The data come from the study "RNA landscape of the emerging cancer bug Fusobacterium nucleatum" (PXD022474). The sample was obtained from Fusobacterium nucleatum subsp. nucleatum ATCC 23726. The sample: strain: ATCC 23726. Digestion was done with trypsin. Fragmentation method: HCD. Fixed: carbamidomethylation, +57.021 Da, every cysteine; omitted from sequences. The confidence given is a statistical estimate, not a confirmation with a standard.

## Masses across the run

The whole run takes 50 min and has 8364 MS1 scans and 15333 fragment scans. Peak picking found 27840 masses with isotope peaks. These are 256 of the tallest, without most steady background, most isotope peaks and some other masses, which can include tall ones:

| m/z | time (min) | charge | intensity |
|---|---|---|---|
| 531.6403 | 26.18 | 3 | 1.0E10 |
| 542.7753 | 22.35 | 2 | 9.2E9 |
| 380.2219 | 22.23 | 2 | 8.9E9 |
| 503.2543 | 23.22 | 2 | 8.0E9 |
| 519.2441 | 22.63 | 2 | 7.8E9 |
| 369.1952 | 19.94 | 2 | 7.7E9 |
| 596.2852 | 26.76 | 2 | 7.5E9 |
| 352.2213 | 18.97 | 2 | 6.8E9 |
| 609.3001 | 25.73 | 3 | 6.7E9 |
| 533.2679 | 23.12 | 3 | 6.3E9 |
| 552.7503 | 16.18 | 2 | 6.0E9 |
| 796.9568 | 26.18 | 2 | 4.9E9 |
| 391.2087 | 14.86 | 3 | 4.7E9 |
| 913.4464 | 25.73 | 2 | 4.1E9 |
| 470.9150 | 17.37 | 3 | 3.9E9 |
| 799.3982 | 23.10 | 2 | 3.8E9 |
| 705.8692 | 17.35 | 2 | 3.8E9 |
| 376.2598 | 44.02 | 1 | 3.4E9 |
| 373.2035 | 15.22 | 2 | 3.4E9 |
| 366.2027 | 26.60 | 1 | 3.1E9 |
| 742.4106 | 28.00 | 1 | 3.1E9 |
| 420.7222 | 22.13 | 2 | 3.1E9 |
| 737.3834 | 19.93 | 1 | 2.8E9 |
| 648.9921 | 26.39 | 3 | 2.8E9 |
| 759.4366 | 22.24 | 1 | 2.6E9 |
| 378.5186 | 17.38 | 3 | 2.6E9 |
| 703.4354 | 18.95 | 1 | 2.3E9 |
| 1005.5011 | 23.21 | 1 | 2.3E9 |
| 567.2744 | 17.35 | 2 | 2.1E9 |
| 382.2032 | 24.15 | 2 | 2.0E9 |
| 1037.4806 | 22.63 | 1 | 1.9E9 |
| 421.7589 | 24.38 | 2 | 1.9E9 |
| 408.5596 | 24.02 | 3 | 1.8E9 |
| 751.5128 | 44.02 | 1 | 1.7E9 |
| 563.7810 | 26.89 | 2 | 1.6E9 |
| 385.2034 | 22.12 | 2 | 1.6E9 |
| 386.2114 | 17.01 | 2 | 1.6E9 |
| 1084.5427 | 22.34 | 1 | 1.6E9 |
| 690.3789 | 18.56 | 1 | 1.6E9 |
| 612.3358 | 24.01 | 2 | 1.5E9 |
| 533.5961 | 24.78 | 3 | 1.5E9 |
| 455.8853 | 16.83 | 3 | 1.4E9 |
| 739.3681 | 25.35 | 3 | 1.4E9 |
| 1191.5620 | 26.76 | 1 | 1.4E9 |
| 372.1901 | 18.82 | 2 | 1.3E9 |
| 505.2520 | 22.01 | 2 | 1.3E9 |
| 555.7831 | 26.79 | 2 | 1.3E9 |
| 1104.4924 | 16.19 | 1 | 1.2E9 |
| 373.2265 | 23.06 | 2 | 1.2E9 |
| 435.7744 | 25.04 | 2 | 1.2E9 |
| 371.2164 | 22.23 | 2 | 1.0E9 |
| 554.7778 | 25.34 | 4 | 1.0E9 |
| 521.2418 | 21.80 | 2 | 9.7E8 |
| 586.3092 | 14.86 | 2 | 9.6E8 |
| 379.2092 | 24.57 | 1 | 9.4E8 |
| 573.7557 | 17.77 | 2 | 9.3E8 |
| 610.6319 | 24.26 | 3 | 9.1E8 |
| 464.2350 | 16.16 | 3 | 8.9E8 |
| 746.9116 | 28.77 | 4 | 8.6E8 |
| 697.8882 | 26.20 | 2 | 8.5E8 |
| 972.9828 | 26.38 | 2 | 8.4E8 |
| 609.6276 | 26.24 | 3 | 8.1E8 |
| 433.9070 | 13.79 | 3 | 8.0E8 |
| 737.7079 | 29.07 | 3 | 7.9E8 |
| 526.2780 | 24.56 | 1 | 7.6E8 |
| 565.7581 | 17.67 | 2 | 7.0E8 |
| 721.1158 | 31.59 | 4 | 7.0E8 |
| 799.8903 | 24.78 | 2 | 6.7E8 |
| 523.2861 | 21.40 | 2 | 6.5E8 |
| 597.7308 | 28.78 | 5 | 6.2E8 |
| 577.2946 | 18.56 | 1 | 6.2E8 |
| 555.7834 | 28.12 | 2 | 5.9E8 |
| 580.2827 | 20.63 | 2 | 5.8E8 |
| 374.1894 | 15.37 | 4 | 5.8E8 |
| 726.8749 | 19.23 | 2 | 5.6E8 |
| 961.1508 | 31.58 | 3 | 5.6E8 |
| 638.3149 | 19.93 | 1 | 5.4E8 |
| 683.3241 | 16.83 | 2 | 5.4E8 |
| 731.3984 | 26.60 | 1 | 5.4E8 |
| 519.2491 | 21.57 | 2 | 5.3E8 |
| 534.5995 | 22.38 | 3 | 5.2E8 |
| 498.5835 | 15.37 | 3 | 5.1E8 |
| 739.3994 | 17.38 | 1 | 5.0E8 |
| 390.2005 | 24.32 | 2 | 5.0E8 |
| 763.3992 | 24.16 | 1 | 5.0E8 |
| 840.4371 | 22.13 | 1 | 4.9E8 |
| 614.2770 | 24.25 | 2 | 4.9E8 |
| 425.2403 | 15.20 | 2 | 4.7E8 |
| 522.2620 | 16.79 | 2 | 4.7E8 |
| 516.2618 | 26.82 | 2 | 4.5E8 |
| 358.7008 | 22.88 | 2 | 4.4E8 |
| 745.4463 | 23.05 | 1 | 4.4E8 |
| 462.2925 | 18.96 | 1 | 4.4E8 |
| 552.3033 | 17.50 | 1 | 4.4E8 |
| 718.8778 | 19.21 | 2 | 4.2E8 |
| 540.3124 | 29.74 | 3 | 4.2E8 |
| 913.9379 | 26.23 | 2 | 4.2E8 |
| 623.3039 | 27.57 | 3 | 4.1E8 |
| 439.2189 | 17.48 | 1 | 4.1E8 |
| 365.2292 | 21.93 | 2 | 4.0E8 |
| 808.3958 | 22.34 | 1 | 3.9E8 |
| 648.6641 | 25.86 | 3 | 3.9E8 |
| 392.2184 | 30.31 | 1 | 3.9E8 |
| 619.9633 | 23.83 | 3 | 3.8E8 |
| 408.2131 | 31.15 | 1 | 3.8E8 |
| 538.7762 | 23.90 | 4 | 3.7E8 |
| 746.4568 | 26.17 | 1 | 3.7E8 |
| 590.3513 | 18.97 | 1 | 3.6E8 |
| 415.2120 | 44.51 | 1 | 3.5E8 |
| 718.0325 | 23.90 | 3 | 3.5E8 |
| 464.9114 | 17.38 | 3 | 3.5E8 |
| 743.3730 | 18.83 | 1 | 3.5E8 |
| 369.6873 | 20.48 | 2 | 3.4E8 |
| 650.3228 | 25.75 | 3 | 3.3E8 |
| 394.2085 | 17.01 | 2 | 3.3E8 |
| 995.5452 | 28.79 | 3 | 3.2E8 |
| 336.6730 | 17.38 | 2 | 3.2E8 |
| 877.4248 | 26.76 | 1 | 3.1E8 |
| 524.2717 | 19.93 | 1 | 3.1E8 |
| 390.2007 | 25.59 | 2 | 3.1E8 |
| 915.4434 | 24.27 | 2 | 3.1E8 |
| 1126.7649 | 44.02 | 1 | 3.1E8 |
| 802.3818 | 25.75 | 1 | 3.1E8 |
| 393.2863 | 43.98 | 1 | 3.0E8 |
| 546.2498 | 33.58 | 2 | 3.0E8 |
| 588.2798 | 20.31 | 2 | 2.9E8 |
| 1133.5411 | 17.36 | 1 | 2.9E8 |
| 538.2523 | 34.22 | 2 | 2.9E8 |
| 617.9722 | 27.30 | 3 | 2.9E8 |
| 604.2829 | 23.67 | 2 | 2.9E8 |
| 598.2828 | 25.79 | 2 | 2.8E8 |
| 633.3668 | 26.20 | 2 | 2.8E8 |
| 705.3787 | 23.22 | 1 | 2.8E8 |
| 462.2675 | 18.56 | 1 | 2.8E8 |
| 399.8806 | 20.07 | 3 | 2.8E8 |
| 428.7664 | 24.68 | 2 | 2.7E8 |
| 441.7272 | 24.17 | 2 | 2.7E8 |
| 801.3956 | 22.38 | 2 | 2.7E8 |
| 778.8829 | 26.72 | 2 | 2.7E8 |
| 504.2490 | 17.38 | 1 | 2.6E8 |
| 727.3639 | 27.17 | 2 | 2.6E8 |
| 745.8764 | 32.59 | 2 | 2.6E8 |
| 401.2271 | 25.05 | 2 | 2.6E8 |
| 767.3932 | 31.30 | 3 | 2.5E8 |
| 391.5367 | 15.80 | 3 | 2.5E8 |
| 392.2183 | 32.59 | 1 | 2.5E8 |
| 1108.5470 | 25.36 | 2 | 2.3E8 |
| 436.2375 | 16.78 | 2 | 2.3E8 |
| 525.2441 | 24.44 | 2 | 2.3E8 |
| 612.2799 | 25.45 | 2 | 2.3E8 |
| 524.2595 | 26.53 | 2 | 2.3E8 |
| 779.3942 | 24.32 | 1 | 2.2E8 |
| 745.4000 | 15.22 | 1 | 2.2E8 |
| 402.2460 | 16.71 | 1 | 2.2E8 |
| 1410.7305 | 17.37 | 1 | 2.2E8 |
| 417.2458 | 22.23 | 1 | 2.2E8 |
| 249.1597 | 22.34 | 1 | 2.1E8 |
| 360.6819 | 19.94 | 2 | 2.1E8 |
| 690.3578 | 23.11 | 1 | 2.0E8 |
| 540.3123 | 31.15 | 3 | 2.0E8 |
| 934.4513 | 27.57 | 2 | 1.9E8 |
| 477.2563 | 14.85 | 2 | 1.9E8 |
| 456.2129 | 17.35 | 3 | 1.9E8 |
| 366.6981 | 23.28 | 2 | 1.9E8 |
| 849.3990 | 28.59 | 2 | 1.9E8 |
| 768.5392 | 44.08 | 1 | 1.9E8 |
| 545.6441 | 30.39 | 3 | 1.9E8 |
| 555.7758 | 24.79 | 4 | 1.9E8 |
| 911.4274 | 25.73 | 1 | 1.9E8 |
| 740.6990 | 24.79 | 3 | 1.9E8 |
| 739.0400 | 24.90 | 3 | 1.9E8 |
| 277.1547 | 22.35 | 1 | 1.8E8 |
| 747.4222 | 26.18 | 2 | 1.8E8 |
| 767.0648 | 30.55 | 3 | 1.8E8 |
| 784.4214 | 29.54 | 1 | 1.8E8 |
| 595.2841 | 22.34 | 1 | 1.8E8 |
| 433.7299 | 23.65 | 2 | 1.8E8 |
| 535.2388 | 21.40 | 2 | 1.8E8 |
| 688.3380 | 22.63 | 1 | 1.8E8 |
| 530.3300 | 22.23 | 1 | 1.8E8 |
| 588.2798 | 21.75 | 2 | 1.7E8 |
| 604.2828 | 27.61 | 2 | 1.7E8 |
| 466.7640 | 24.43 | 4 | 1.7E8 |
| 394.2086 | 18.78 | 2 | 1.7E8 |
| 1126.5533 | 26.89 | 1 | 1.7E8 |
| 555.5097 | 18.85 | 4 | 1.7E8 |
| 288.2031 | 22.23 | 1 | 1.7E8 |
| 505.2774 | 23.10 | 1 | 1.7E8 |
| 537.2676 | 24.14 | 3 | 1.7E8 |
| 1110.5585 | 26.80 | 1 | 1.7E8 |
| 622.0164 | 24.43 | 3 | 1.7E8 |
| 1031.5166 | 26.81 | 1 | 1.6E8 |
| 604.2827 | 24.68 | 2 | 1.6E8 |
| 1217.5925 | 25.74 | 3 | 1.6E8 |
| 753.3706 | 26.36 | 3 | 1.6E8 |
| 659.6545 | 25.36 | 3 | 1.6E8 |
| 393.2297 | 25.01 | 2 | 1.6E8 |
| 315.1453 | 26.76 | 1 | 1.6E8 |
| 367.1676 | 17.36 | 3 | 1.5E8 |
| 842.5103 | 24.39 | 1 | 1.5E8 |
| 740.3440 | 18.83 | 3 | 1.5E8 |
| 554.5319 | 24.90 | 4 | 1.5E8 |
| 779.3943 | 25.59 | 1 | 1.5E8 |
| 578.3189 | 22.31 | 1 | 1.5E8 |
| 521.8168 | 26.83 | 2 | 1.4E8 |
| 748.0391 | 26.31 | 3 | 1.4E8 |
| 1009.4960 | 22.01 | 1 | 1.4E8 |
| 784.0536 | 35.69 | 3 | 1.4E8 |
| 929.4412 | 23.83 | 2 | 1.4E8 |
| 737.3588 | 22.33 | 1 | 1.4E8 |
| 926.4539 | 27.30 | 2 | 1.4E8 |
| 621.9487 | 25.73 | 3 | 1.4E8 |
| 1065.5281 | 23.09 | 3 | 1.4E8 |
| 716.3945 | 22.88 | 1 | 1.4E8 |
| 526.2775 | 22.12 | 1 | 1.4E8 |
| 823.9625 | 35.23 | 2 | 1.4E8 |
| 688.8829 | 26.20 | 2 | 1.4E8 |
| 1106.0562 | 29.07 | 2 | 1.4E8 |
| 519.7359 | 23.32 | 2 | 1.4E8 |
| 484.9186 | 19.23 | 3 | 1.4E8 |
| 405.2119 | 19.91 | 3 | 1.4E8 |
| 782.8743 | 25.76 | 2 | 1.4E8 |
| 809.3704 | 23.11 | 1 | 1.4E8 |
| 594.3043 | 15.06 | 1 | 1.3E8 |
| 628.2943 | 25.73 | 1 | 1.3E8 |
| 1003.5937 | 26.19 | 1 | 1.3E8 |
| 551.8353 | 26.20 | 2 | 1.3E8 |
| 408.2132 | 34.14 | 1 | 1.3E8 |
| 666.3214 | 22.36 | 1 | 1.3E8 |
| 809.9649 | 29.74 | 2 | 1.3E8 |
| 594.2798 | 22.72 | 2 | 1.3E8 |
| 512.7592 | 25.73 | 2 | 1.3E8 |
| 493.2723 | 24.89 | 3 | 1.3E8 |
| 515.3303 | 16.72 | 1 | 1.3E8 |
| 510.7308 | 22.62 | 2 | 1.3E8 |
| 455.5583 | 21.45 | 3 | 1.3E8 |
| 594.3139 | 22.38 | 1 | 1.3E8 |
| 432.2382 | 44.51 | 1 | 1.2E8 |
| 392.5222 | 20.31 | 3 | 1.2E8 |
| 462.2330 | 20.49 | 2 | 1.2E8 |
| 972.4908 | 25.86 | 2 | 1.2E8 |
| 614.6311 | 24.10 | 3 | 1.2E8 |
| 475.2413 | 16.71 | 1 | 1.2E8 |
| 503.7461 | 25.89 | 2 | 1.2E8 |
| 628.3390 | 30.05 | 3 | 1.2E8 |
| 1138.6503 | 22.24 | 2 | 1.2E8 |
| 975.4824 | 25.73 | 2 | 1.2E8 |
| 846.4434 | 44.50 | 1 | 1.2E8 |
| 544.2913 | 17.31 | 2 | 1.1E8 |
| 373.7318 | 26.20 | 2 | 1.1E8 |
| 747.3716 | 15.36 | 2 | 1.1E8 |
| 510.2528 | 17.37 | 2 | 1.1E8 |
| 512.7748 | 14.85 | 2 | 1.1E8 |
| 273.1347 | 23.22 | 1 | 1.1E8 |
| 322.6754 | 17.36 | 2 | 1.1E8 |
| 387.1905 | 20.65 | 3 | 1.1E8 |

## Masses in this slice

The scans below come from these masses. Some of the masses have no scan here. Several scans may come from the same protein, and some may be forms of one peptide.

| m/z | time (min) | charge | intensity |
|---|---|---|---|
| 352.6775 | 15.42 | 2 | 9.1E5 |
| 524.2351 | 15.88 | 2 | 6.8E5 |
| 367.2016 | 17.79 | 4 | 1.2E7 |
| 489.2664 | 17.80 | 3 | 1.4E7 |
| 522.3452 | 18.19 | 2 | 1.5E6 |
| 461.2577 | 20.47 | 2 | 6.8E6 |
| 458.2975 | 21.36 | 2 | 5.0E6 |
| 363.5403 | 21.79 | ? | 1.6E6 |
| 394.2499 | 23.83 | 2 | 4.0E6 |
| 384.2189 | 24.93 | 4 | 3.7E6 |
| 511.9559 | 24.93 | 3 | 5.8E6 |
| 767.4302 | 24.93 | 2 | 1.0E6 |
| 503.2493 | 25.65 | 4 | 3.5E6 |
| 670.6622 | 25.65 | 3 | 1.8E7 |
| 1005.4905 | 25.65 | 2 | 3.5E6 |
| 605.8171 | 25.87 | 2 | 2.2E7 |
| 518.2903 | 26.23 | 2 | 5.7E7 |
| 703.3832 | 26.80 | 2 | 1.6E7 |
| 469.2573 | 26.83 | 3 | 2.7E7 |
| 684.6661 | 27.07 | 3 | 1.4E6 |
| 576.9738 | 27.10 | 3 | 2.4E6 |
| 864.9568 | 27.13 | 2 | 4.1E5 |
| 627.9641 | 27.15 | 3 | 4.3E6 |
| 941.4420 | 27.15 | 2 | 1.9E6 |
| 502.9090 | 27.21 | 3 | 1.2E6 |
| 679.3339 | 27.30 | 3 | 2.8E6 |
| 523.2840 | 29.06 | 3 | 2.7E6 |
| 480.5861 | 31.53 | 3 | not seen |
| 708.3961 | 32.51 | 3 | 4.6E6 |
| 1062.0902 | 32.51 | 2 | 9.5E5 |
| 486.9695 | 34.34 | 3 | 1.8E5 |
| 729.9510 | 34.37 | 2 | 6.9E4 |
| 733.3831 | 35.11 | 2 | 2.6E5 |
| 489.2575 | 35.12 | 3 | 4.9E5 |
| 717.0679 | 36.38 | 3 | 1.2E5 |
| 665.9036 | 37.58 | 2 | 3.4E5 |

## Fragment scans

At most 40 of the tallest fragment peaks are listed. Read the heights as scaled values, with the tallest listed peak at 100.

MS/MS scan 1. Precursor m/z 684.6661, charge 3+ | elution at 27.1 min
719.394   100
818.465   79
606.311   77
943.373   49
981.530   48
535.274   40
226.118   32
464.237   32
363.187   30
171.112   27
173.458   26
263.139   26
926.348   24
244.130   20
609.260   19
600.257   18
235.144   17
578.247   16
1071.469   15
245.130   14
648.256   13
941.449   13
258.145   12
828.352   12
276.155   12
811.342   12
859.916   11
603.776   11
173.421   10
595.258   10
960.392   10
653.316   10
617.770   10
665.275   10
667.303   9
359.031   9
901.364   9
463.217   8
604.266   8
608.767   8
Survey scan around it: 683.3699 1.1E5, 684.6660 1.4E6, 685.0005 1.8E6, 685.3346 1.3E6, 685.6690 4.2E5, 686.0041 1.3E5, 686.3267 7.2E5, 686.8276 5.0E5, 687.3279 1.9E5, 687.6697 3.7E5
Proposed peptide: (ac)-KYEDSYDKYVLAATSEK
Probability: 0.90
Runners-up: none close
Source protein: Probable cytosol aminopeptidase (pepA, Q8RHT8)
Identified fragments:
276.155 y2
363.187 y3
464.237 y4
535.274 y5
606.311 y6
719.394 y7
818.465 y8
981.530 y9
859.916 y15(2+)
941.449 y16(2+)
171.112 b1
463.217 b3
578.247 b4
665.275 b5
828.352 b6
943.373 b7
1071.469 b8
617.770 b9(2+)
667.303 b10(2+)
258.145 y2-H2O
648.256 b5-NH3
926.348 b7-NH3
608.767 b9-H2O(2+)
609.260 b9-NH3(2+)
235.144 int. YV-CO
244.130 int. DK
263.139 int. YV

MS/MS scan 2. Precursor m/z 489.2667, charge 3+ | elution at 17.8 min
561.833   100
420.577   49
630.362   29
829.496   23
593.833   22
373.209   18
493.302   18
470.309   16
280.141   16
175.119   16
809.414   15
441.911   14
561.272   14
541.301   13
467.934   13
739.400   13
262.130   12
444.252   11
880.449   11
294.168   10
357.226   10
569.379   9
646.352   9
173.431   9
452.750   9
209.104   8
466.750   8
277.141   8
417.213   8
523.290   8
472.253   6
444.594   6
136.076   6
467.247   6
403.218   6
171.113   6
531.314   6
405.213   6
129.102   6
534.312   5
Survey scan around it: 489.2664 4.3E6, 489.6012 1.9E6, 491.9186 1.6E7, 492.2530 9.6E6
Proposed peptide: AAHHRPYVIVM(ox)R
Probability: 0.99
Runners-up: none close
Source protein: Probable cytosol aminopeptidase (pepA, Q8RHT8)
Identified fragments:
175.119 y1
534.312 y4
593.833 y9(2+)
441.911 y10(3+)
280.141 b3
209.104 b4(2+)
417.213 b7(2+)
466.750 b8(2+)
523.290 b9(2+)
646.352 b11(2+)
357.226 y3-CH4SO
470.309 y4-CH4SO
569.379 y5-CH4SO
829.496 y7-CH4SO
561.833 y9-CH4SO(2+)
262.130 b3-H2O
467.934 precursor-CH4SO(3+)
136.076 imm Y

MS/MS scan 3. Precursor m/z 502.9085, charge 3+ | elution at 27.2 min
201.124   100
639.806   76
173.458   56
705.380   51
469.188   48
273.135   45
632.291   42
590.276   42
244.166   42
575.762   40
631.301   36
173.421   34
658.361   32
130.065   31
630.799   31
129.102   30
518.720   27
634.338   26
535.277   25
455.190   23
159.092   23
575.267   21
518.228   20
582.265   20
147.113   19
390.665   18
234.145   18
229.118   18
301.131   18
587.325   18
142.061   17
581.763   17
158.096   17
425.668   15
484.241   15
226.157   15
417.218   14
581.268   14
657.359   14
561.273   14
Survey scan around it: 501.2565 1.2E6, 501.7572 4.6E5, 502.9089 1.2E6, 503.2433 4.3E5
Proposed peptide: DLVNEQAEVLNPK and a calcium ion in place of two protons (+37.947 Da), position not fixed by the fragments
Probability: 0.25
Runners-up: none close
Source protein: Probable cytosol aminopeptidase (pepA, Q8RHT8), if the peptide is right
Identified fragments:
147.113 y1
244.166 y2
590.276 y10(2+)
639.806 y11(2+)
229.118 b2
129.102 y1-H2O
226.157 y2-H2O
581.268 y10-H2O(2+)
581.763 y10-NH3(2+)
630.799 y11-H2O(2+)
201.124 a2
582.265 y10-NH3(2+) 13C
631.301 y11-H2O(2+) 13C

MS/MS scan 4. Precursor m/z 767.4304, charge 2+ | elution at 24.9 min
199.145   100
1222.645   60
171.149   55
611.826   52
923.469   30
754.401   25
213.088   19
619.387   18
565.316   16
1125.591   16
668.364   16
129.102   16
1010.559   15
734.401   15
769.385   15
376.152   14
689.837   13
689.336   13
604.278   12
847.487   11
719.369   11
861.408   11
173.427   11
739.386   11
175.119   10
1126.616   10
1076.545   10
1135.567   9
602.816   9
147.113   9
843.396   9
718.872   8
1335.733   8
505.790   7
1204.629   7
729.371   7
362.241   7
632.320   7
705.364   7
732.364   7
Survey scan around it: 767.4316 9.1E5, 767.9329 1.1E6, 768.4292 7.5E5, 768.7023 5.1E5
Proposed peptide: VVLPDYLDKESKK
Probability: 0.99
Runners-up: none close
Source protein: Probable cytosol aminopeptidase (pepA, Q8RHT8)
Identified fragments:
147.113 y1
362.241 y3
619.387 y5
734.401 y6
847.487 y7
1010.559 y8
505.790 y8(2+)
1125.591 y9
1222.645 y10
611.826 y10(2+)
1335.733 y11
668.364 y11(2+)
199.145 b2
129.102 y1-H2O
1204.629 y10-H2O
602.816 y10-H2O(2+)
171.149 a2
213.088 int. PD
376.152 int. PDY
732.364 int. PDYLDK

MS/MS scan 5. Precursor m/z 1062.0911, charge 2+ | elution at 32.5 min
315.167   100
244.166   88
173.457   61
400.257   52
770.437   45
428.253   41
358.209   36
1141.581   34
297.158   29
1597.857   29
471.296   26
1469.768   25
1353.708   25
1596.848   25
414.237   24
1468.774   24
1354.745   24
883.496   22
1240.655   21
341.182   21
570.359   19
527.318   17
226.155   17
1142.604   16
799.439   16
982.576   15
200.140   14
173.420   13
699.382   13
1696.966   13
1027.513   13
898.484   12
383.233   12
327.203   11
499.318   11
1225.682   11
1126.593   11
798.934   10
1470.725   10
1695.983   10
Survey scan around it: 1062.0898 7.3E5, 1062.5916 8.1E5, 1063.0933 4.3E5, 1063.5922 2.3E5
Proposed peptide: ISNIVKDLVNEQAEVLNPK
Probability: 0.99
Runners-up: none close
Source protein: Probable cytosol aminopeptidase (pepA, Q8RHT8)
Identified fragments:
244.166 y2
358.209 y3
471.296 y4
570.359 y5
898.484 y8
1141.581 y10
1240.655 y11
1468.774 y13
1596.848 y14
798.934 y14(2+)
315.167 b3
428.253 b4
527.318 b5
770.437 b7
982.576 b9
1225.682 b11
883.496 b16(2+)
226.155 y2-H2O
341.182 y3-NH3
297.158 b3-H2O
400.257 a4
327.203 int. NIV
414.237 int. SNIV
799.439 y14(2+) 13C
1469.768 y13 13C
1597.857 y14 13C

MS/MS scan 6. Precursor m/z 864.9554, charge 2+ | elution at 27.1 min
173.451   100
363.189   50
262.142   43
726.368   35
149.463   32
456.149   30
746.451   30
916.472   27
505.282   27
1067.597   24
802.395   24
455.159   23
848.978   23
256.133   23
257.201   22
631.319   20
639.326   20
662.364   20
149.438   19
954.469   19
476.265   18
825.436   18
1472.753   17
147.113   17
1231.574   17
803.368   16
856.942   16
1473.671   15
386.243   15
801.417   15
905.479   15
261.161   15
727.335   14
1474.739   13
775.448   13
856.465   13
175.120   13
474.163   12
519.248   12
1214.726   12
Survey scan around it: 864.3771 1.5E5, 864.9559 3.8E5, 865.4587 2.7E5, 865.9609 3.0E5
Proposed peptide: KKEEFLEVSYLTDK
Probability: 0.99
Runners-up: none close
Source protein: Probable cytosol aminopeptidase (pepA, Q8RHT8)
Identified fragments:
147.113 y1
262.142 y2
363.189 y3
476.265 y4
639.326 y5
726.368 y6
825.436 y7
954.469 y8
257.201 b2
386.243 b3
662.364 b5
775.448 b6
519.248 int. EEFL

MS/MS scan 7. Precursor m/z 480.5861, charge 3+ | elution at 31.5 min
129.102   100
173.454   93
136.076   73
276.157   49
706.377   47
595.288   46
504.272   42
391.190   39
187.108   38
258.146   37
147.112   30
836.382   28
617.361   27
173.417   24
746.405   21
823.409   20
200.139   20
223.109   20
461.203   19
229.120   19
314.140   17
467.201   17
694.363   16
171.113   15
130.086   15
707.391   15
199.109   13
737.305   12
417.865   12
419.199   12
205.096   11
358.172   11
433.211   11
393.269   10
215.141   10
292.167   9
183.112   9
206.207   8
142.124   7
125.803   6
Proposed peptide: KFGFDVEILDEK
Probability: 0.99
Runners-up: none close
Source protein: Probable cytosol aminopeptidase (pepA, Q8RHT8)
Identified fragments:
147.112 y1
276.157 y2
391.190 y3
504.272 y4
617.361 y5
746.405 y6
595.288 b5
694.363 b6
823.409 b7
129.102 y1-H2O
130.086 y1-NH3
258.146 y2-H2O
419.199 int. GFDV
467.201 int. FGFD

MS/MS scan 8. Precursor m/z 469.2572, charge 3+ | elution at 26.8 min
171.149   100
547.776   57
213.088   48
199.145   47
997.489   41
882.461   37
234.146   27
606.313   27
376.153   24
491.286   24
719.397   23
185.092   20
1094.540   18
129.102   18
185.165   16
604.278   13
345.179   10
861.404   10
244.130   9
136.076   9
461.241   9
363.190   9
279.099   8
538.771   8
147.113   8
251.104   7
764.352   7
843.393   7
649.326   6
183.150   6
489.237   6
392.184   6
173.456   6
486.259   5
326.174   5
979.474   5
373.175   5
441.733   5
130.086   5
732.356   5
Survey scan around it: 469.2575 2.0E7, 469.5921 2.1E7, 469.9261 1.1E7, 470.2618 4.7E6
Compared with scan 4, the neutral mass is about 128.10 Da lighter. Shared peaks include that scan's b2 and y1. Shifted by that mass: that scan's y3 to 234.146 (y2 here), y5 to 491.286 (y4 here), y6 to 606.313 (y5 here), y7 to 719.397 (y6 here), y8 to 882.461 (y7 here).
Proposed peptide: VVLPDYLDKESK
Probability: 0.99
Runners-up: none close
Source protein: Probable cytosol aminopeptidase (pepA, Q8RHT8)
Identified fragments:
147.113 y1
234.146 y2
363.190 y3
491.286 y4
606.313 y5
719.397 y6
882.461 y7
441.733 y7(2+)
997.489 y8
1094.540 y9
547.776 y9(2+)
199.145 b2
129.102 y1-H2O
130.086 y1-NH3
345.179 y3-H2O
979.474 y8-H2O
538.771 y9-H2O(2+)
171.149 a2
185.092 int. PD-CO
213.088 int. PD
244.130 int. DK
251.104 int. DY-CO
279.099 int. DY
326.174 int. LPD
373.175 int. DKE
376.153 int. PDY
392.184 int. DYL
486.259 int. LDKE
489.237 int. LPDY
732.356 int. PDYLDK
136.076 imm Y

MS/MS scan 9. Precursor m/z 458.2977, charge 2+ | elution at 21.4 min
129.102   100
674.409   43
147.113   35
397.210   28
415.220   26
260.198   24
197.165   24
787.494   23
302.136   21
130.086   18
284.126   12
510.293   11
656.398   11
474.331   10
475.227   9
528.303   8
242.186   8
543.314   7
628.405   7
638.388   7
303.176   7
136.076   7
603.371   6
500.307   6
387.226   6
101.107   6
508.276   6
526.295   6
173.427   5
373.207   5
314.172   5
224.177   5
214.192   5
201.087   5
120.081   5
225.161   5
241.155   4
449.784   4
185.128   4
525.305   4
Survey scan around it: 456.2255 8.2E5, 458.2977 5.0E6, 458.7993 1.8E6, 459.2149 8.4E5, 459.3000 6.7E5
Proposed peptide: KIAETIIK
Probability: 0.50
Runners-up: KLAETIIK (0.50)
Source protein: Probable cytosol aminopeptidase (pepA, Q8RHT8)
Identified fragments (best match):
147.113 y1
260.198 y2
474.331 y4
603.371 y5
674.409 y6
787.494 y7
242.186 b2
543.314 b5
656.398 b6
129.102 y1-H2O
130.086 y1-NH3
224.177 b2-H2O
225.161 b2-NH3
525.305 b5-H2O
638.388 b6-H2O
101.107 a1
214.192 a2
628.405 a6
449.784 precursor-NH3(2+)
185.128 int. IA
201.087 int. AE
284.126 int. AET-H2O
302.136 int. AET
314.172 int. IAE
415.220 int. IAET

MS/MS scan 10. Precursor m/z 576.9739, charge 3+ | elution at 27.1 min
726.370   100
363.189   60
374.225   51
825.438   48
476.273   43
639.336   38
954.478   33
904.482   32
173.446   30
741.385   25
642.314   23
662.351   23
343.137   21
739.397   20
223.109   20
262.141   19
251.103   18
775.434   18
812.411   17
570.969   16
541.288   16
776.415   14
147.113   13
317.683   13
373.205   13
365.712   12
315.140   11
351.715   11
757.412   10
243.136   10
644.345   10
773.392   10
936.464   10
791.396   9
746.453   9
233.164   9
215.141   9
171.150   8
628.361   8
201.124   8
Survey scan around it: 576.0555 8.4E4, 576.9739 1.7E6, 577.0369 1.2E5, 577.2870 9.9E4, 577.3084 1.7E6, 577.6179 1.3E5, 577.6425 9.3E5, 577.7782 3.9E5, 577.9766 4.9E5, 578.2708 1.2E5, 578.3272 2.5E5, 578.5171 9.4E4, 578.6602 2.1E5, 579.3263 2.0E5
Same neutral mass as scan 6, at another charge and at about the same time. The peaks in common include scan 6's y1, y2, y3, y4, y5, y6, y7 and y8.
Proposed peptide: KKEEFLEVSYLTDK
Probability: 0.99
Runners-up: none close
Source protein: Probable cytosol aminopeptidase (pepA, Q8RHT8)
Identified fragments:
147.113 y1
262.141 y2
363.189 y3
476.273 y4
639.336 y5
726.370 y6
825.438 y7
954.478 y8
662.351 b5
775.434 b6
904.482 b7
936.464 y8-H2O
644.345 b5-H2O
570.969 precursor-H2O(3+)
215.141 int. LT
223.109 int. SY-CO
243.136 int. LE
251.103 int. SY

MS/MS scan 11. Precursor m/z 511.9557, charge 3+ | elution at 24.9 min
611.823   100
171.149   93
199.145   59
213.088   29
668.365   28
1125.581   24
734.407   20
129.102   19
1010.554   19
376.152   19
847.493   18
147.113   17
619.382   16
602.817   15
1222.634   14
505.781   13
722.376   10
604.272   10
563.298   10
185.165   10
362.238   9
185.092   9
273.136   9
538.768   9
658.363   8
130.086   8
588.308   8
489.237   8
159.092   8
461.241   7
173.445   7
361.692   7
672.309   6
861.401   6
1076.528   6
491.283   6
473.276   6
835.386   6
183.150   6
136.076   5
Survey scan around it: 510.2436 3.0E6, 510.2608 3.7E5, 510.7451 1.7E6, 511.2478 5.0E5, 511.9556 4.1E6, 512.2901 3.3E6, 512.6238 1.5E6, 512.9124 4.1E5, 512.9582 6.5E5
The same neutral mass as scan 4, in a different charge state and at about the same time. Recurring here: scan 4's y6, y7, y8, y8(2+), y9, y10, y10(2+) and y11(2+).
Proposed peptide: VVLPDYLDKESKK
Probability: 0.99
Runners-up: none close
Source protein: Probable cytosol aminopeptidase (pepA, Q8RHT8)
Identified fragments:
147.113 y1
362.238 y3
491.283 y4
619.382 y5
734.407 y6
847.493 y7
1010.554 y8
505.781 y8(2+)
1125.581 y9
563.298 y9(2+)
1222.634 y10
611.823 y10(2+)
668.365 y11(2+)
199.145 b2
129.102 y1-H2O
130.086 y1-NH3
473.276 y4-H2O
602.817 y10-H2O(2+)
171.149 a2
185.092 int. PD-CO
213.088 int. PD
376.152 int. PDY
489.237 int. LPDY
136.076 imm Y

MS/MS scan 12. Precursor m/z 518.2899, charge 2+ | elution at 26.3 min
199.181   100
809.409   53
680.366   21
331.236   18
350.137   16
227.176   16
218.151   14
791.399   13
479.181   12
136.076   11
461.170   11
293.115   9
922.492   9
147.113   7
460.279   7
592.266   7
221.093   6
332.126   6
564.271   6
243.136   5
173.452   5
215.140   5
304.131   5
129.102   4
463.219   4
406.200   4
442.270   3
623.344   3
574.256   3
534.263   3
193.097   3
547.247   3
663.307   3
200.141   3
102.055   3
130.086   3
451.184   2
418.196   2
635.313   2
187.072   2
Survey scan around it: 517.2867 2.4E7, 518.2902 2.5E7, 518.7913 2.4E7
Proposed peptide: LIEGYELAK
Probability: 0.99
Runners-up: none close
Source protein: Probable cytosol aminopeptidase (pepA, Q8RHT8)
Identified fragments:
147.113 y1
218.151 y2
331.236 y3
460.279 y4
623.344 y5
680.366 y6
809.409 y7
922.492 y8
227.176 b2
129.102 y1-H2O
130.086 y1-NH3
200.141 y2-H2O
442.270 y4-H2O
791.399 y7-H2O
199.181 a2
187.072 int. EG
193.097 int. GY-CO
215.140 int. IE-CO
221.093 int. GY
243.136 int. IE
293.115 int. YE
332.126 int. EGY-H2O
350.137 int. EGY
406.200 int. YEL
463.219 int. IEGY
479.181 int. EGYE
102.055 imm E
136.076 imm Y

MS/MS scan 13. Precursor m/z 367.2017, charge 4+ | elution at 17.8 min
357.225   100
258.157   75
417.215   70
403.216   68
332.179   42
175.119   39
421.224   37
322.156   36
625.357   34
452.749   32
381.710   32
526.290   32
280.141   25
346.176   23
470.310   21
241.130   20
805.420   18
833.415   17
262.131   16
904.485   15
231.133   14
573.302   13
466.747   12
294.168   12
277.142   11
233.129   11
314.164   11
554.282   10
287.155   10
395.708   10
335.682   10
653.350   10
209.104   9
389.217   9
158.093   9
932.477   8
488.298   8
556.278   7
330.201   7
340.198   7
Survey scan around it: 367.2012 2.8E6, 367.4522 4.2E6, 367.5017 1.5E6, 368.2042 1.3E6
The same neutral mass as scan 2, at another charge and at about the same time. The peaks in common include that scan's b3, b4(2+), b7(2+), b8(2+) and y1.
Proposed peptide: AAHHRPYVIVM(ox)R
Probability: 0.99
Runners-up: none close
Source protein: Probable cytosol aminopeptidase (pepA, Q8RHT8)
Identified fragments:
175.119 y1
322.156 y2
421.224 y3
280.141 b3
209.104 b4(2+)
573.302 b5
287.155 b5(2+)
335.682 b6(2+)
833.415 b7
417.215 b7(2+)
466.747 b8(2+)
158.093 y1-NH3
258.157 y2-CH4SO
357.225 y3-CH4SO
403.216 y3-H2O
470.310 y4-CH4SO
262.131 b3-H2O
556.278 b5-NH3
805.420 a7
554.282 int. HRPY

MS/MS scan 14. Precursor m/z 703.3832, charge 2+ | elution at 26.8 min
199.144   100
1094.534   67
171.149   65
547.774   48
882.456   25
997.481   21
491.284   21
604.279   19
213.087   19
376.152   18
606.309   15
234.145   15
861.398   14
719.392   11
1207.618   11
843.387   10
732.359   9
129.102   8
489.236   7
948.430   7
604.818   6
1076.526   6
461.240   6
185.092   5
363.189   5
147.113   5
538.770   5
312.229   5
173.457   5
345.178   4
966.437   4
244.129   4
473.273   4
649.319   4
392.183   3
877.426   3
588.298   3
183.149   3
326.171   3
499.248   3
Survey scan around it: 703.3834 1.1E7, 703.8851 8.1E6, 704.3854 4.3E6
The same neutral mass as scan 8, in a different charge state and at about the same time. The peaks in common include that scan's y3, y4, y5, y6, y7, y8, y9 and y9(2+).
Proposed peptide: VVLPDYLDKESK
Probability: 0.99
Runners-up: none close
Source protein: Probable cytosol aminopeptidase (pepA, Q8RHT8)
Identified fragments:
147.113 y1
234.145 y2
363.189 y3
491.284 y4
606.309 y5
719.392 y6
882.456 y7
997.481 y8
499.248 y8(2+)
1094.534 y9
547.774 y9(2+)
1207.618 y10
199.144 b2
312.229 b3
129.102 y1-H2O
345.178 y3-H2O
473.273 y4-H2O
588.298 y5-H2O
1076.526 y9-H2O
538.770 y9-H2O(2+)
171.149 a2
185.092 int. PD-CO
213.087 int. PD
244.129 int. DK
326.171 int. LPD
376.152 int. PDY
392.183 int. DYL
489.236 int. LPDY
732.359 int. PDYLDK

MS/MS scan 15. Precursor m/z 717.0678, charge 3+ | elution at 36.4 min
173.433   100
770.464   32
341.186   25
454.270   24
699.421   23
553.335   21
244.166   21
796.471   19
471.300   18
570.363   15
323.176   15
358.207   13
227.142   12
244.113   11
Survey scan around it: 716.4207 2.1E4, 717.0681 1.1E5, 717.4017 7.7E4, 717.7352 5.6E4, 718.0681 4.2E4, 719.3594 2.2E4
Compared with scan 5, the neutral mass is about 26.01 Da heavier. Shared peaks include that scan's y2, y3, y4 and y5. Moved by the same mass: scan 5's b3 to 341.186, b4 to 454.270, b5 to 553.335.
Proposed peptide: (+26)-ISNIVKDLVNEQAEVLNPK
Probability: 0.90
Runners-up: none close
Source protein: Probable cytosol aminopeptidase (pepA, Q8RHT8)
Identified fragments:
244.166 y2
358.207 y3
471.300 y4
570.363 y5
699.421 y6
227.142 b2
341.186 b3
454.270 b4
553.335 b5
796.471 b7
323.176 b3-H2O

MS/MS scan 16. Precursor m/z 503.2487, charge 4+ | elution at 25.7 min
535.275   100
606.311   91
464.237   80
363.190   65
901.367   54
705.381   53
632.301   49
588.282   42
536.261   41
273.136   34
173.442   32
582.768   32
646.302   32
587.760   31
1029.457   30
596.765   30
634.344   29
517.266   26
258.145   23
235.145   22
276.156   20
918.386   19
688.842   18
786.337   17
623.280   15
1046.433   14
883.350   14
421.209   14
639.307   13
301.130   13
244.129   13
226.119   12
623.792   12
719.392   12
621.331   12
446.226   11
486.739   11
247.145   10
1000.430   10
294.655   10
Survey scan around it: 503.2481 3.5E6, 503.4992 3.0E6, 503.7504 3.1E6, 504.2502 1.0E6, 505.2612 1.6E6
Against scan 1, the neutral mass is about 42.01 Da lighter. Shared peaks include scan 1's y2, y3, y4, y5, y6 and y7. Moved by the same mass, divided by the ion's charge: that scan's b3 to 421.209, b6 to 786.337, b7 to 901.367, b8 to 1029.457, b9(2+) to 596.765.
Proposed peptide: KYEDSYDKYVLAATSEK
Probability: 0.99
Runners-up: none close
Source protein: Probable cytosol aminopeptidase (pepA, Q8RHT8)
Identified fragments:
276.156 y2
363.190 y3
464.237 y4
535.275 y5
606.311 y6
719.392 y7
421.209 b3
623.280 b5
786.337 b6
901.367 b7
1029.457 b8
596.765 b9(2+)
646.302 b10(2+)
258.145 y2-H2O
446.226 y4-H2O
517.266 y5-H2O
294.655 y6-H2O(2+)
883.350 b7-H2O
587.760 b9-H2O(2+)
244.129 int. DK

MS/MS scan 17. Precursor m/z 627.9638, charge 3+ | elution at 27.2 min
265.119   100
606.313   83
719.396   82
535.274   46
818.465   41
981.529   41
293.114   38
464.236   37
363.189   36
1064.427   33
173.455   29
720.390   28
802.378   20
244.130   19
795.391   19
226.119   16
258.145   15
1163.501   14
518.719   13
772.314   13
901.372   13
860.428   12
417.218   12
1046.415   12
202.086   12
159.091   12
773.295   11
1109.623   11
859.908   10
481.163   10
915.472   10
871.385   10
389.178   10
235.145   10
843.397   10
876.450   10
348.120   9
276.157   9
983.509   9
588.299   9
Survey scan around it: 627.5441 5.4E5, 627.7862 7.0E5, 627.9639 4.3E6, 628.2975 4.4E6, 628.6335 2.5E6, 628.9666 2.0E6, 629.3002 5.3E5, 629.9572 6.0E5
Compared with scan 16, this peptide measures about 128.10 Da lighter. Recurring here: that scan's y2, y3, y4, y5, y6 and y7. Moved by the same mass: that scan's b3 to 293.114 (b2 here).
Proposed peptide: YEDSYDKYVLAATSEK
Probability: 0.99
Runners-up: none close
Source protein: Probable cytosol aminopeptidase (pepA, Q8RHT8)
Identified fragments:
276.157 y2
363.189 y3
464.236 y4
535.274 y5
606.313 y6
719.396 y7
818.465 y8
981.529 y9
1109.623 y10
795.391 y14(2+)
859.908 y15(2+)
293.114 b2
1064.427 b8
1163.501 b9
258.145 y2-H2O
588.299 y6-H2O
1046.415 b8-H2O
265.119 a2
244.130 int. DK

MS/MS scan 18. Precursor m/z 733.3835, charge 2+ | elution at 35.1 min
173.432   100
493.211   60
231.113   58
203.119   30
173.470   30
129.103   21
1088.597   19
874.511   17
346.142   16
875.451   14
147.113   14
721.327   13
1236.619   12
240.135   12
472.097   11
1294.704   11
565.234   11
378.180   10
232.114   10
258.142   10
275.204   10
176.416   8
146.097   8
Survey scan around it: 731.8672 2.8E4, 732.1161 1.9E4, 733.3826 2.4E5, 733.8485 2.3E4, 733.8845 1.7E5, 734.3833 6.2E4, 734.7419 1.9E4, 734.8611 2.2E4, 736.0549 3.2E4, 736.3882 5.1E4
Proposed peptide: (+26)-FGFDVEILDEKK
Probability: 0.90
Runners-up: none close
Source protein: Probable cytosol aminopeptidase (pepA, Q8RHT8)
Identified fragments:
147.113 y1
275.204 y2
1088.597 y9
231.113 b2
378.180 b3
493.211 b4
721.327 b6
129.103 y1-H2O
146.097 a1
203.119 a2
232.114 b2 13C

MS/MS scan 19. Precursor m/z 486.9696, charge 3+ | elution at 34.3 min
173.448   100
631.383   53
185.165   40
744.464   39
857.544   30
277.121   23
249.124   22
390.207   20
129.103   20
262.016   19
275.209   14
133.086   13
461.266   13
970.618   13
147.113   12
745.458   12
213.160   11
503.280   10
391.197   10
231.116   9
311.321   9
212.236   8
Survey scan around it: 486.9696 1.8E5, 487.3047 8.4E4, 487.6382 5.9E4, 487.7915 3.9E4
Proposed peptide: VIEFIIIGLGEKK
Probability: 0.99
Runners-up: none close
Source protein: Probable cytosol aminopeptidase (pepA, Q8RHT8)
Identified fragments:
147.113 y1
275.209 y2
461.266 y4
631.383 y6
744.464 y7
857.544 y8
970.618 y9
213.160 b2
129.103 y1-H2O
185.165 a2
249.124 int. EF-CO
277.121 int. EF

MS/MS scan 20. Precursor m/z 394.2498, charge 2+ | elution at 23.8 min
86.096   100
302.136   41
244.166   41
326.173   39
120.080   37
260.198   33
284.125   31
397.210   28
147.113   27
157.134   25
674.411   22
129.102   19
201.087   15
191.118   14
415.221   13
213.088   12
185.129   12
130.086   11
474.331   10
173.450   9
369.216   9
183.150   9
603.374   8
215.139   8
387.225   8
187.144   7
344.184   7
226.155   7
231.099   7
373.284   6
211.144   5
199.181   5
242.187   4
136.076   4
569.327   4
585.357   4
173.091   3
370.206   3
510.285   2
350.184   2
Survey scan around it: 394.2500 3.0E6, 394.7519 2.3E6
Proposed peptide: IAETIIK
Probability: 0.50
Runners-up: LAETIIK (0.50)
Source protein: Probable cytosol aminopeptidase (pepA, Q8RHT8)
Identified fragments (best match):
147.113 y1
260.198 y2
373.284 y3
474.331 y4
603.374 y5
674.411 y6
185.129 b2
415.221 b4
129.102 y1-H2O
130.086 y1-NH3
242.187 y2-H2O
585.357 y5-H2O
397.210 b4-H2O
157.134 a2
387.225 a4
173.091 int. AE-CO
187.144 int. TI-CO
201.087 int. AE
213.088 int. ET-H2O
215.139 int. TI
231.099 int. ET
284.125 int. AET-H2O
302.136 int. AET
326.173 int. ETI-H2O
344.184 int. ETI
86.096 imm L/I

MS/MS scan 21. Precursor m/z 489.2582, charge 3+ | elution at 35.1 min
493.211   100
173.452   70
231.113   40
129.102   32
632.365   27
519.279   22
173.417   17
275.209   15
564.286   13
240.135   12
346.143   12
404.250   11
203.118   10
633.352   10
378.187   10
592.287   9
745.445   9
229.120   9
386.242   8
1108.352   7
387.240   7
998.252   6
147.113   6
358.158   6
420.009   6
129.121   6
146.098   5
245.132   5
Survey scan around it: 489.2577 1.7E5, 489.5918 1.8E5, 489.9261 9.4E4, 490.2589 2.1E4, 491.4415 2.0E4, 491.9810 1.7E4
Same neutral mass as scan 18, at another charge and at about the same time. The peaks in common include scan 18's b2, b3, b4, y1 and y2.
Proposed peptide: (+26)-FGFDVEILDEKK
Probability: 0.90
Runners-up: none close
Source protein: Probable cytosol aminopeptidase (pepA, Q8RHT8)
Identified fragments:
147.113 y1
275.209 y2
404.250 y3
519.279 y4
632.365 y5
745.445 y6
231.113 b2
378.187 b3
493.211 b4
592.287 b5
129.102 y1-H2O
386.242 y3-H2O
146.098 a1
203.118 a2
564.286 a5
229.120 int. VE

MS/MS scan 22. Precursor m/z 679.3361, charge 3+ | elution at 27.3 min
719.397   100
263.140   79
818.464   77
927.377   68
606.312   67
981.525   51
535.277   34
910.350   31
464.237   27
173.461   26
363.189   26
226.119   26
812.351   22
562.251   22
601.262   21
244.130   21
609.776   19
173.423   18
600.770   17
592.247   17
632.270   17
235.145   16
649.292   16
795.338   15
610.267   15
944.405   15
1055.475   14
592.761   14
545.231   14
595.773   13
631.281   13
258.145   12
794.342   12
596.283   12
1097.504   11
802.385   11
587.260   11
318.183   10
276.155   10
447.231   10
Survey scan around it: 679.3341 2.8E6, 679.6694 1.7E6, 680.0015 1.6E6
Relative to scan 16, this peptide measures about 26.02 Da heavier. The peaks in common include that scan's y2, y3, y4, y5, y6 and y7. Shifted by that mass: scan 16's b3 to 447.231, b5 to 649.292, b6 to 812.351, b7 to 927.377, b8 to 1055.475.
Proposed peptide: (+26)-KYEDSYDKYVLAATSEK
Probability: 0.90
Runners-up: none close
Source protein: Probable cytosol aminopeptidase (pepA, Q8RHT8)
Identified fragments:
276.155 y2
363.189 y3
464.237 y4
535.277 y5
606.312 y6
719.397 y7
818.464 y8
981.525 y9
318.183 b2
447.231 b3
562.251 b4
649.292 b5
812.351 b6
927.377 b7
1055.475 b8
609.776 b9(2+)
258.145 y2-H2O
545.231 b4-NH3
631.281 b5-H2O
794.342 b6-H2O
910.350 b7-NH3
600.770 b9-H2O(2+)
601.262 b9-NH3(2+)
235.145 int. YV-CO
244.130 int. DK
263.140 int. YV

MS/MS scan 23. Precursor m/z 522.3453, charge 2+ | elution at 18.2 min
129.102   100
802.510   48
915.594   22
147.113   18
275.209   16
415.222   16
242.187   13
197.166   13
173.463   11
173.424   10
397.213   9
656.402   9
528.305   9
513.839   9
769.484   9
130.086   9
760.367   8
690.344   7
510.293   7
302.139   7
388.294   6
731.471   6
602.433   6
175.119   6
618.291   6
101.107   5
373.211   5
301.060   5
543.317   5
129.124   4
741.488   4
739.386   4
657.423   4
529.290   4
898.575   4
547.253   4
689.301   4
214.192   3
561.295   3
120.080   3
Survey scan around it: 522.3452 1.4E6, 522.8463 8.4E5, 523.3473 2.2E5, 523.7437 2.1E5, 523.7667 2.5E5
Proposed peptide: KIAETIIKK
Probability: 0.50
Runners-up: KLAETIIKK (0.50)
Source protein: Probable cytosol aminopeptidase (pepA, Q8RHT8)
Identified fragments (best match):
147.113 y1
275.209 y2
388.294 y3
602.433 y5
731.471 y6
802.510 y7
915.594 y8
242.187 b2
543.317 b5
656.402 b6
769.484 b7
129.102 y1-H2O
130.086 y1-NH3
898.575 y8-NH3
101.107 a1
214.192 a2
741.488 a7
513.839 precursor-NH3(2+)
415.222 int. IAET

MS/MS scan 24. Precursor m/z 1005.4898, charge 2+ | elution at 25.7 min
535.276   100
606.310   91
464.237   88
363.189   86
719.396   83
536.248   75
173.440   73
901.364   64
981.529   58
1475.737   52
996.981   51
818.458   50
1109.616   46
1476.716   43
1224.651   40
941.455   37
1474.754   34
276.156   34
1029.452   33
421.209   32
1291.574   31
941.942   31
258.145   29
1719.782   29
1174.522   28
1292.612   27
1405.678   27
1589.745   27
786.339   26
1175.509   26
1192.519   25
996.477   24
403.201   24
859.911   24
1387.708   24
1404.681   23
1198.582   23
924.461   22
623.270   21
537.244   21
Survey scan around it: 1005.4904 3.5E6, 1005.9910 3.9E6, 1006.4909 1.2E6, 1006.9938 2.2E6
Same neutral mass as scan 16, in a different charge state and at about the same time. Recurring here: that scan's b7, b8, y2, y3, y4, y5, y6 and y7.
Proposed peptide: KYEDSYDKYVLAATSEK
Probability: 0.99
Runners-up: none close
Source protein: Probable cytosol aminopeptidase (pepA, Q8RHT8)
Identified fragments:
276.156 y2
363.189 y3
464.237 y4
535.276 y5
606.310 y6
719.396 y7
818.458 y8
981.529 y9
1109.616 y10
1224.651 y11
1387.708 y12
1474.754 y13
859.911 y15(2+)
941.455 y16(2+)
421.209 b3
623.270 b5
786.339 b6
901.364 b7
1029.452 b8
1192.519 b9
1291.574 b10
1404.681 b11
258.145 y2-H2O
403.201 b3-H2O
1174.522 b9-H2O
1175.509 b9-NH3
996.477 precursor-H2O(2+)
996.981 precursor-NH3(2+)
1405.678 b11 13C

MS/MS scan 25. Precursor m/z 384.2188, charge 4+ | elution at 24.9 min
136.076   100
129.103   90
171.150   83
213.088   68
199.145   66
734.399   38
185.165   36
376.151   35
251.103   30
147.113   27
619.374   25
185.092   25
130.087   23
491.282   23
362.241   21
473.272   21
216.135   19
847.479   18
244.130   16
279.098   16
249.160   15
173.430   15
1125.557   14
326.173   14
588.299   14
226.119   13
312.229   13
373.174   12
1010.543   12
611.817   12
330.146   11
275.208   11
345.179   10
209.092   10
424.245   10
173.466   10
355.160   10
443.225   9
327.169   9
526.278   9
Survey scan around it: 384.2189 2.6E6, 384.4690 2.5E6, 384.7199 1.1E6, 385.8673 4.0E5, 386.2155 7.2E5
The same neutral mass as scan 4, at another charge and at about the same time. Recurring here: that scan's b2, y1, y3, y5, y6, y7, y8 and y10(2+).
Proposed peptide: VVLPDYLDKESKK
Probability: 0.99
Runners-up: none close
Source protein: Probable cytosol aminopeptidase (pepA, Q8RHT8)
Identified fragments:
147.113 y1
275.208 y2
362.241 y3
491.282 y4
619.374 y5
734.399 y6
847.479 y7
424.245 y7(2+)
1010.543 y8
1125.557 y9
611.817 y10(2+)
199.145 b2
312.229 b3
129.103 y1-H2O
130.087 y1-NH3
473.272 y4-H2O
171.150 a2
185.092 int. PD-CO
213.088 int. PD
216.135 int. SK
244.130 int. DK
251.103 int. DY-CO
279.098 int. DY
326.173 int. LPD
376.151 int. PDY
136.076 imm Y

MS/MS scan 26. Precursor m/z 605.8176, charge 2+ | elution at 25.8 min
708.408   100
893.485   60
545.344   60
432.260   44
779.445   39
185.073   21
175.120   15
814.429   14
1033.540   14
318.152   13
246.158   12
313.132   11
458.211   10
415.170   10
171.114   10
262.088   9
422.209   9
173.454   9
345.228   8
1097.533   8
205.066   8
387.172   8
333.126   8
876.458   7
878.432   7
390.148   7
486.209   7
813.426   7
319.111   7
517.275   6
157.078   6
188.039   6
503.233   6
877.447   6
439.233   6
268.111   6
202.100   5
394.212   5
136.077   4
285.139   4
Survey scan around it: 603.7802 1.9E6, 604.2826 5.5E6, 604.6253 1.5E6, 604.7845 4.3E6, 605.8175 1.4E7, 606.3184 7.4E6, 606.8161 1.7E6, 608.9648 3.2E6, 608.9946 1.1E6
Proposed peptide: LGM(ox)NAYLSVAR
Probability: 0.99
Runners-up: none close
Source protein: Probable cytosol aminopeptidase (pepA, Q8RHT8)
Identified fragments:
175.120 y1
246.158 y2
345.228 y3
432.260 y4
545.344 y5
708.408 y6
779.445 y7
893.485 y8
171.114 b2
318.152 b3
503.233 b5
876.458 y8-NH3
415.170 b4-NH3
439.233 b5-CH4SO
486.209 b5-NH3
205.066 int. GM(ox)
262.088 int. M(ox)N
319.111 int. GM(ox)N
333.126 int. M(ox)NA
390.148 int. GM(ox)NA
136.077 imm Y

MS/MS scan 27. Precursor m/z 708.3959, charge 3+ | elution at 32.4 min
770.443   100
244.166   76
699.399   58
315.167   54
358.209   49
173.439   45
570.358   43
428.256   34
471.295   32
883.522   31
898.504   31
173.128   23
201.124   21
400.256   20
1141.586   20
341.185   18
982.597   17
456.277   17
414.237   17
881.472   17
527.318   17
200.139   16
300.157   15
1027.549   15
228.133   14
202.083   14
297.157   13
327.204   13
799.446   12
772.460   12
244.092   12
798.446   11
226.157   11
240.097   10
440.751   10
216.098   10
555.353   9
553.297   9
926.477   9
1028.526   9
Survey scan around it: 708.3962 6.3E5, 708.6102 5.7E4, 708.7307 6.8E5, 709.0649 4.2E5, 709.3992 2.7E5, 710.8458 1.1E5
Same neutral mass as scan 5, in a different charge state and at about the same time. The peaks in common include scan 5's b7, b9, y2, y3, y4, y5, y8 and y10.
Proposed peptide: ISNIVKDLVNEQAEVLNPK
Probability: 0.99
Runners-up: none close
Source protein: Probable cytosol aminopeptidase (pepA, Q8RHT8)
Identified fragments:
244.166 y2
358.209 y3
471.295 y4
570.358 y5
699.399 y6
898.504 y8
1027.549 y9
1141.586 y10
201.124 b2
315.167 b3
428.256 b4
527.318 b5
770.443 b7
883.522 b8
982.597 b9
226.157 y2-H2O
341.185 y3-NH3
881.472 y8-NH3
440.751 y8-H2O(2+)
297.157 b3-H2O
173.128 a2
400.256 a4
200.139 int. NI-CO
202.083 int. SN
216.098 int. NE-CO
228.133 int. NI
244.092 int. NE
300.157 int. AEV
327.204 int. NIV
414.237 int. SNIV

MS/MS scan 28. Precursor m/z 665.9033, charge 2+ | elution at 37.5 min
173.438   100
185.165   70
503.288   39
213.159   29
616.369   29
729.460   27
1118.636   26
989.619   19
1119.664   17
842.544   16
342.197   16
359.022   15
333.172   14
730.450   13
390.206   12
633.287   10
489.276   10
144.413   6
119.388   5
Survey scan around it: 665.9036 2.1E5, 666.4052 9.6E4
Compared with scan 19, the neutral mass is about 128.09 Da lighter. Shared peaks include scan 19's b2. Shifted by that mass: scan 19's y4 to 333.172 (y3 here), y6 to 503.288 (y5 here), y7 to 616.369 (y6 here), y8 to 729.460 (y7 here).
Proposed peptide: VIEFIIIGLGEK
Probability: 0.99
Runners-up: none close
Source protein: Probable cytosol aminopeptidase (pepA, Q8RHT8)
Identified fragments:
333.172 y3
503.288 y5
616.369 y6
729.460 y7
842.544 y8
989.619 y9
1118.636 y10
213.159 b2
342.197 b3
489.276 b4
185.165 a2
390.206 int. IEF

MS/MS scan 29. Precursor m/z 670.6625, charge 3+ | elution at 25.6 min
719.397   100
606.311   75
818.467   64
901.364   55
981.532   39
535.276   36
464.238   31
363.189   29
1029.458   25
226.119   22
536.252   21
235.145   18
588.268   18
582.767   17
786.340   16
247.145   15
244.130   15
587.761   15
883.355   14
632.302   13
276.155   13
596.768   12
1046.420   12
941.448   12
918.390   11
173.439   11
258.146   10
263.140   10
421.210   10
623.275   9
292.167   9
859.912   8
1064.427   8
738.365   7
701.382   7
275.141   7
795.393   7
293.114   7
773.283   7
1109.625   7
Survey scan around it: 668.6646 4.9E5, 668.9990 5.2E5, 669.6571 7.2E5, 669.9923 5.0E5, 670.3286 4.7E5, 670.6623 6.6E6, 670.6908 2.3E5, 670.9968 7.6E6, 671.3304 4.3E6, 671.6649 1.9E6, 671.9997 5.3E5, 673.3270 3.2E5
Same neutral mass as scan 16, in a different charge state and at about the same time. Recurring here: that scan's b8, b9(2+), y2, y3, y4, y5, y6 and y7.
Proposed peptide: KYEDSYDKYVLAATSEK
Probability: 0.99
Runners-up: none close
Source protein: Probable cytosol aminopeptidase (pepA, Q8RHT8)
Identified fragments:
276.155 y2
363.189 y3
464.238 y4
535.276 y5
606.311 y6
719.397 y7
818.467 y8
981.532 y9
1109.625 y10
795.393 y14(2+)
859.912 y15(2+)
941.448 y16(2+)
292.167 b2
421.210 b3
623.275 b5
786.340 b6
901.364 b7
1029.458 b8
596.768 b9(2+)
738.365 b12(2+)
258.146 y2-H2O
701.382 y7-H2O
275.141 b2-NH3
883.355 b7-H2O
587.761 b9-H2O(2+)
235.145 int. YV-CO
244.130 int. DK
263.140 int. YV
293.114 int. YE
588.268 b9-H2O(2+) 13C

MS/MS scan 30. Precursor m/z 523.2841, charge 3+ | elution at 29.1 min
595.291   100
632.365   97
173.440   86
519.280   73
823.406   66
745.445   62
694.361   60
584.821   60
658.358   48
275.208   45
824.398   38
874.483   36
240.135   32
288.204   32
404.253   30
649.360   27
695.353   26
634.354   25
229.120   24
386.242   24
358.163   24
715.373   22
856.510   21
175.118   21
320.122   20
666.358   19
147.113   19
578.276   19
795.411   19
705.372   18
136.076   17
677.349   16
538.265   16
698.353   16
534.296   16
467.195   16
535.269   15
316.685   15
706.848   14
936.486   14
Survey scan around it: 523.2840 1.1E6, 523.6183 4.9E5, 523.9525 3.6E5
Relative to scan 7, the neutral mass is about 128.09 Da heavier. Recurring here: scan 7's b5, b6, b7 and y1. Moved by the same mass: that scan's y2 to 404.253 (y3 here), y3 to 519.280 (y4 here), y4 to 632.365 (y5 here), y5 to 745.445 (y6 here), y6 to 874.483 (y7 here).
Proposed peptide: KFGFDVEILDEKK
Probability: 0.99
Runners-up: none close
Source protein: Probable cytosol aminopeptidase (pepA, Q8RHT8)
Identified fragments:
147.113 y1
275.208 y2
404.253 y3
519.280 y4
632.365 y5
316.685 y5(2+)
745.445 y6
874.483 y7
595.291 b5
694.361 b6
823.406 b7
936.486 b8
386.242 y3-H2O
795.411 a7
229.120 int. VE
358.163 int. LDE
467.195 int. FGFD

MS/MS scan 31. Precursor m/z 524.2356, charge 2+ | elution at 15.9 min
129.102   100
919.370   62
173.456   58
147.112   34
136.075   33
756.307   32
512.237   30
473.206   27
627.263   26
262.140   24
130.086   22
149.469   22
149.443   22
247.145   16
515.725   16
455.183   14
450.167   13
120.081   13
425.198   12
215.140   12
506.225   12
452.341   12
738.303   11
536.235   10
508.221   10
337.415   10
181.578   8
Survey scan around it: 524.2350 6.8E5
Compared with scan 24, the neutral mass is about 962.51 Da lighter. Shifted by that mass: scan 24's y10 to 147.112 (y1 here), y11 to 262.140 (y2 here), y13 to 512.237 (y4 here).
Proposed peptide: KYEDSYDK
Probability: 0.99
Runners-up: none close
Source protein: Probable cytosol aminopeptidase (pepA, Q8RHT8)
Identified fragments:
147.112 y1
262.140 y2
512.237 y4
627.263 y5
756.307 y6
919.370 y7
536.235 b4
129.102 y1-H2O
130.086 y1-NH3
738.303 y6-H2O
515.725 precursor-NH3(2+)
136.075 imm Y

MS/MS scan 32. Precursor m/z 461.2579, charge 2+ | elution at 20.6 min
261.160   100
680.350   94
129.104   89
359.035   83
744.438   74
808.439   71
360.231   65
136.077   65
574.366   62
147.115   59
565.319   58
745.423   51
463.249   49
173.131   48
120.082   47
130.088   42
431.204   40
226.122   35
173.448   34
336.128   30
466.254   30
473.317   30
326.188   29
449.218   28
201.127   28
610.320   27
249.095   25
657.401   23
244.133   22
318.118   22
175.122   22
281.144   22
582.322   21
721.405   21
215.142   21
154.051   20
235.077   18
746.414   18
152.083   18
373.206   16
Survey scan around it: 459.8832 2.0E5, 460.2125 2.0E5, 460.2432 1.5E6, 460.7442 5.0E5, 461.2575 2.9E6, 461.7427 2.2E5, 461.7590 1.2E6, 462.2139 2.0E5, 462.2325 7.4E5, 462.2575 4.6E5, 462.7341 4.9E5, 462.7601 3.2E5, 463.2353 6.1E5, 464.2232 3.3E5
Proposed peptide: ISM(ox)TLVNK
Probability: 0.99
Runners-up: none close
Source protein: Probable cytosol aminopeptidase (pepA, Q8RHT8)
Identified fragments:
147.115 y1
261.160 y2
360.231 y3
473.317 y4
574.366 y5
721.405 y6
808.439 y7
201.127 b2
449.218 b4
129.104 y1-H2O
130.088 y1-NH3
244.133 y2-NH3
657.401 y6-CH4SO
744.438 y7-CH4SO
431.204 b4-H2O
173.131 a2
318.118 int. SM(ox)T-H2O
336.128 int. SM(ox)T

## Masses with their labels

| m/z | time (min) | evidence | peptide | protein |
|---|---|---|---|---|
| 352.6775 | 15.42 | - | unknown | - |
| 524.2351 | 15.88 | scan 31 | KYEDSYDK | pepA |
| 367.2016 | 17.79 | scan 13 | AAHHRPYVIVM(ox)R | pepA |
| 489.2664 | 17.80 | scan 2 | AAHHRPYVIVM(ox)R | pepA |
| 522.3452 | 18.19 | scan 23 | KIAETIIKK (I or L uncertain) | pepA |
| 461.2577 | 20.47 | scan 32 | ISM(ox)TLVNK | pepA |
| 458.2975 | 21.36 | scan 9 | KIAETIIK (I or L uncertain) | pepA |
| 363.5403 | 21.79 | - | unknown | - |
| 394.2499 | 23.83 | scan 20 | IAETIIK (I or L uncertain) | pepA |
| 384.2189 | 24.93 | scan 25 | VVLPDYLDKESKK | pepA |
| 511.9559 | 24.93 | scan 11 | VVLPDYLDKESKK | pepA |
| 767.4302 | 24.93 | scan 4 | VVLPDYLDKESKK | pepA |
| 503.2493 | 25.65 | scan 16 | KYEDSYDKYVLAATSEK | pepA |
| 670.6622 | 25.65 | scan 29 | KYEDSYDKYVLAATSEK | pepA |
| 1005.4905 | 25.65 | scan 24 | KYEDSYDKYVLAATSEK | pepA |
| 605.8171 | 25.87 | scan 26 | LGM(ox)NAYLSVAR | pepA |
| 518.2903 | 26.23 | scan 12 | LIEGYELAK | pepA |
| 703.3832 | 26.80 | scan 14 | VVLPDYLDKESK | pepA |
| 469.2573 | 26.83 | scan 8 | VVLPDYLDKESK | pepA |
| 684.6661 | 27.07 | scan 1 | (ac)-KYEDSYDKYVLAATSEK | pepA |
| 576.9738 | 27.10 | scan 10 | KKEEFLEVSYLTDK | pepA |
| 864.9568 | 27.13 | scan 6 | KKEEFLEVSYLTDK | pepA |
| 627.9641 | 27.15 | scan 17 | YEDSYDKYVLAATSEK | pepA |
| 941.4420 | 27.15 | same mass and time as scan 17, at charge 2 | YEDSYDKYVLAATSEK | pepA |
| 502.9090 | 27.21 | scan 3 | DLVNEQAEVLNPK, carrying a calcium ion in place of two protons (+37.947 Da) at an undetermined site (only a guess) | pepA, if the peptide is right |
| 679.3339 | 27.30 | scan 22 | (+26)-KYEDSYDKYVLAATSEK | pepA |
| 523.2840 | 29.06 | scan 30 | KFGFDVEILDEKK | pepA |
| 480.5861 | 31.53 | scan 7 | KFGFDVEILDEK | pepA |
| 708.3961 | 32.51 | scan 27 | ISNIVKDLVNEQAEVLNPK | pepA |
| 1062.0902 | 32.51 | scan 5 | ISNIVKDLVNEQAEVLNPK | pepA |
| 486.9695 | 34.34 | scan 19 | VIEFIIIGLGEKK | pepA |
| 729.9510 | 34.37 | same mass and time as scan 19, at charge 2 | VIEFIIIGLGEKK | pepA |
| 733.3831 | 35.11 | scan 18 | (+26)-FGFDVEILDEKK | pepA |
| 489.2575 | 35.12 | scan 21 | (+26)-FGFDVEILDEKK | pepA |
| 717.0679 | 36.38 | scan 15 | (+26)-ISNIVKDLVNEQAEVLNPK | pepA |
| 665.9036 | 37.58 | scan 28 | VIEFIIIGLGEK | pepA |

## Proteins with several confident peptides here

- Scans 1, 2, 4, 5, 6, 7, 8, 9, 10, 11, 12, 13, 14, 15, 16, 17, 18, 19, 20, 21, 22, 23, 24, 25, 26, 27, 28, 29, 30, 31 and 32: 19 peptides of Probable cytosol aminopeptidase (pepA, Q8RHT8). These scans cover residues 8-45, 56-63, 66-78, 133-146, 151-178, 190-202 and 206-228 of its 478 residues. Scan 3 may belong here too.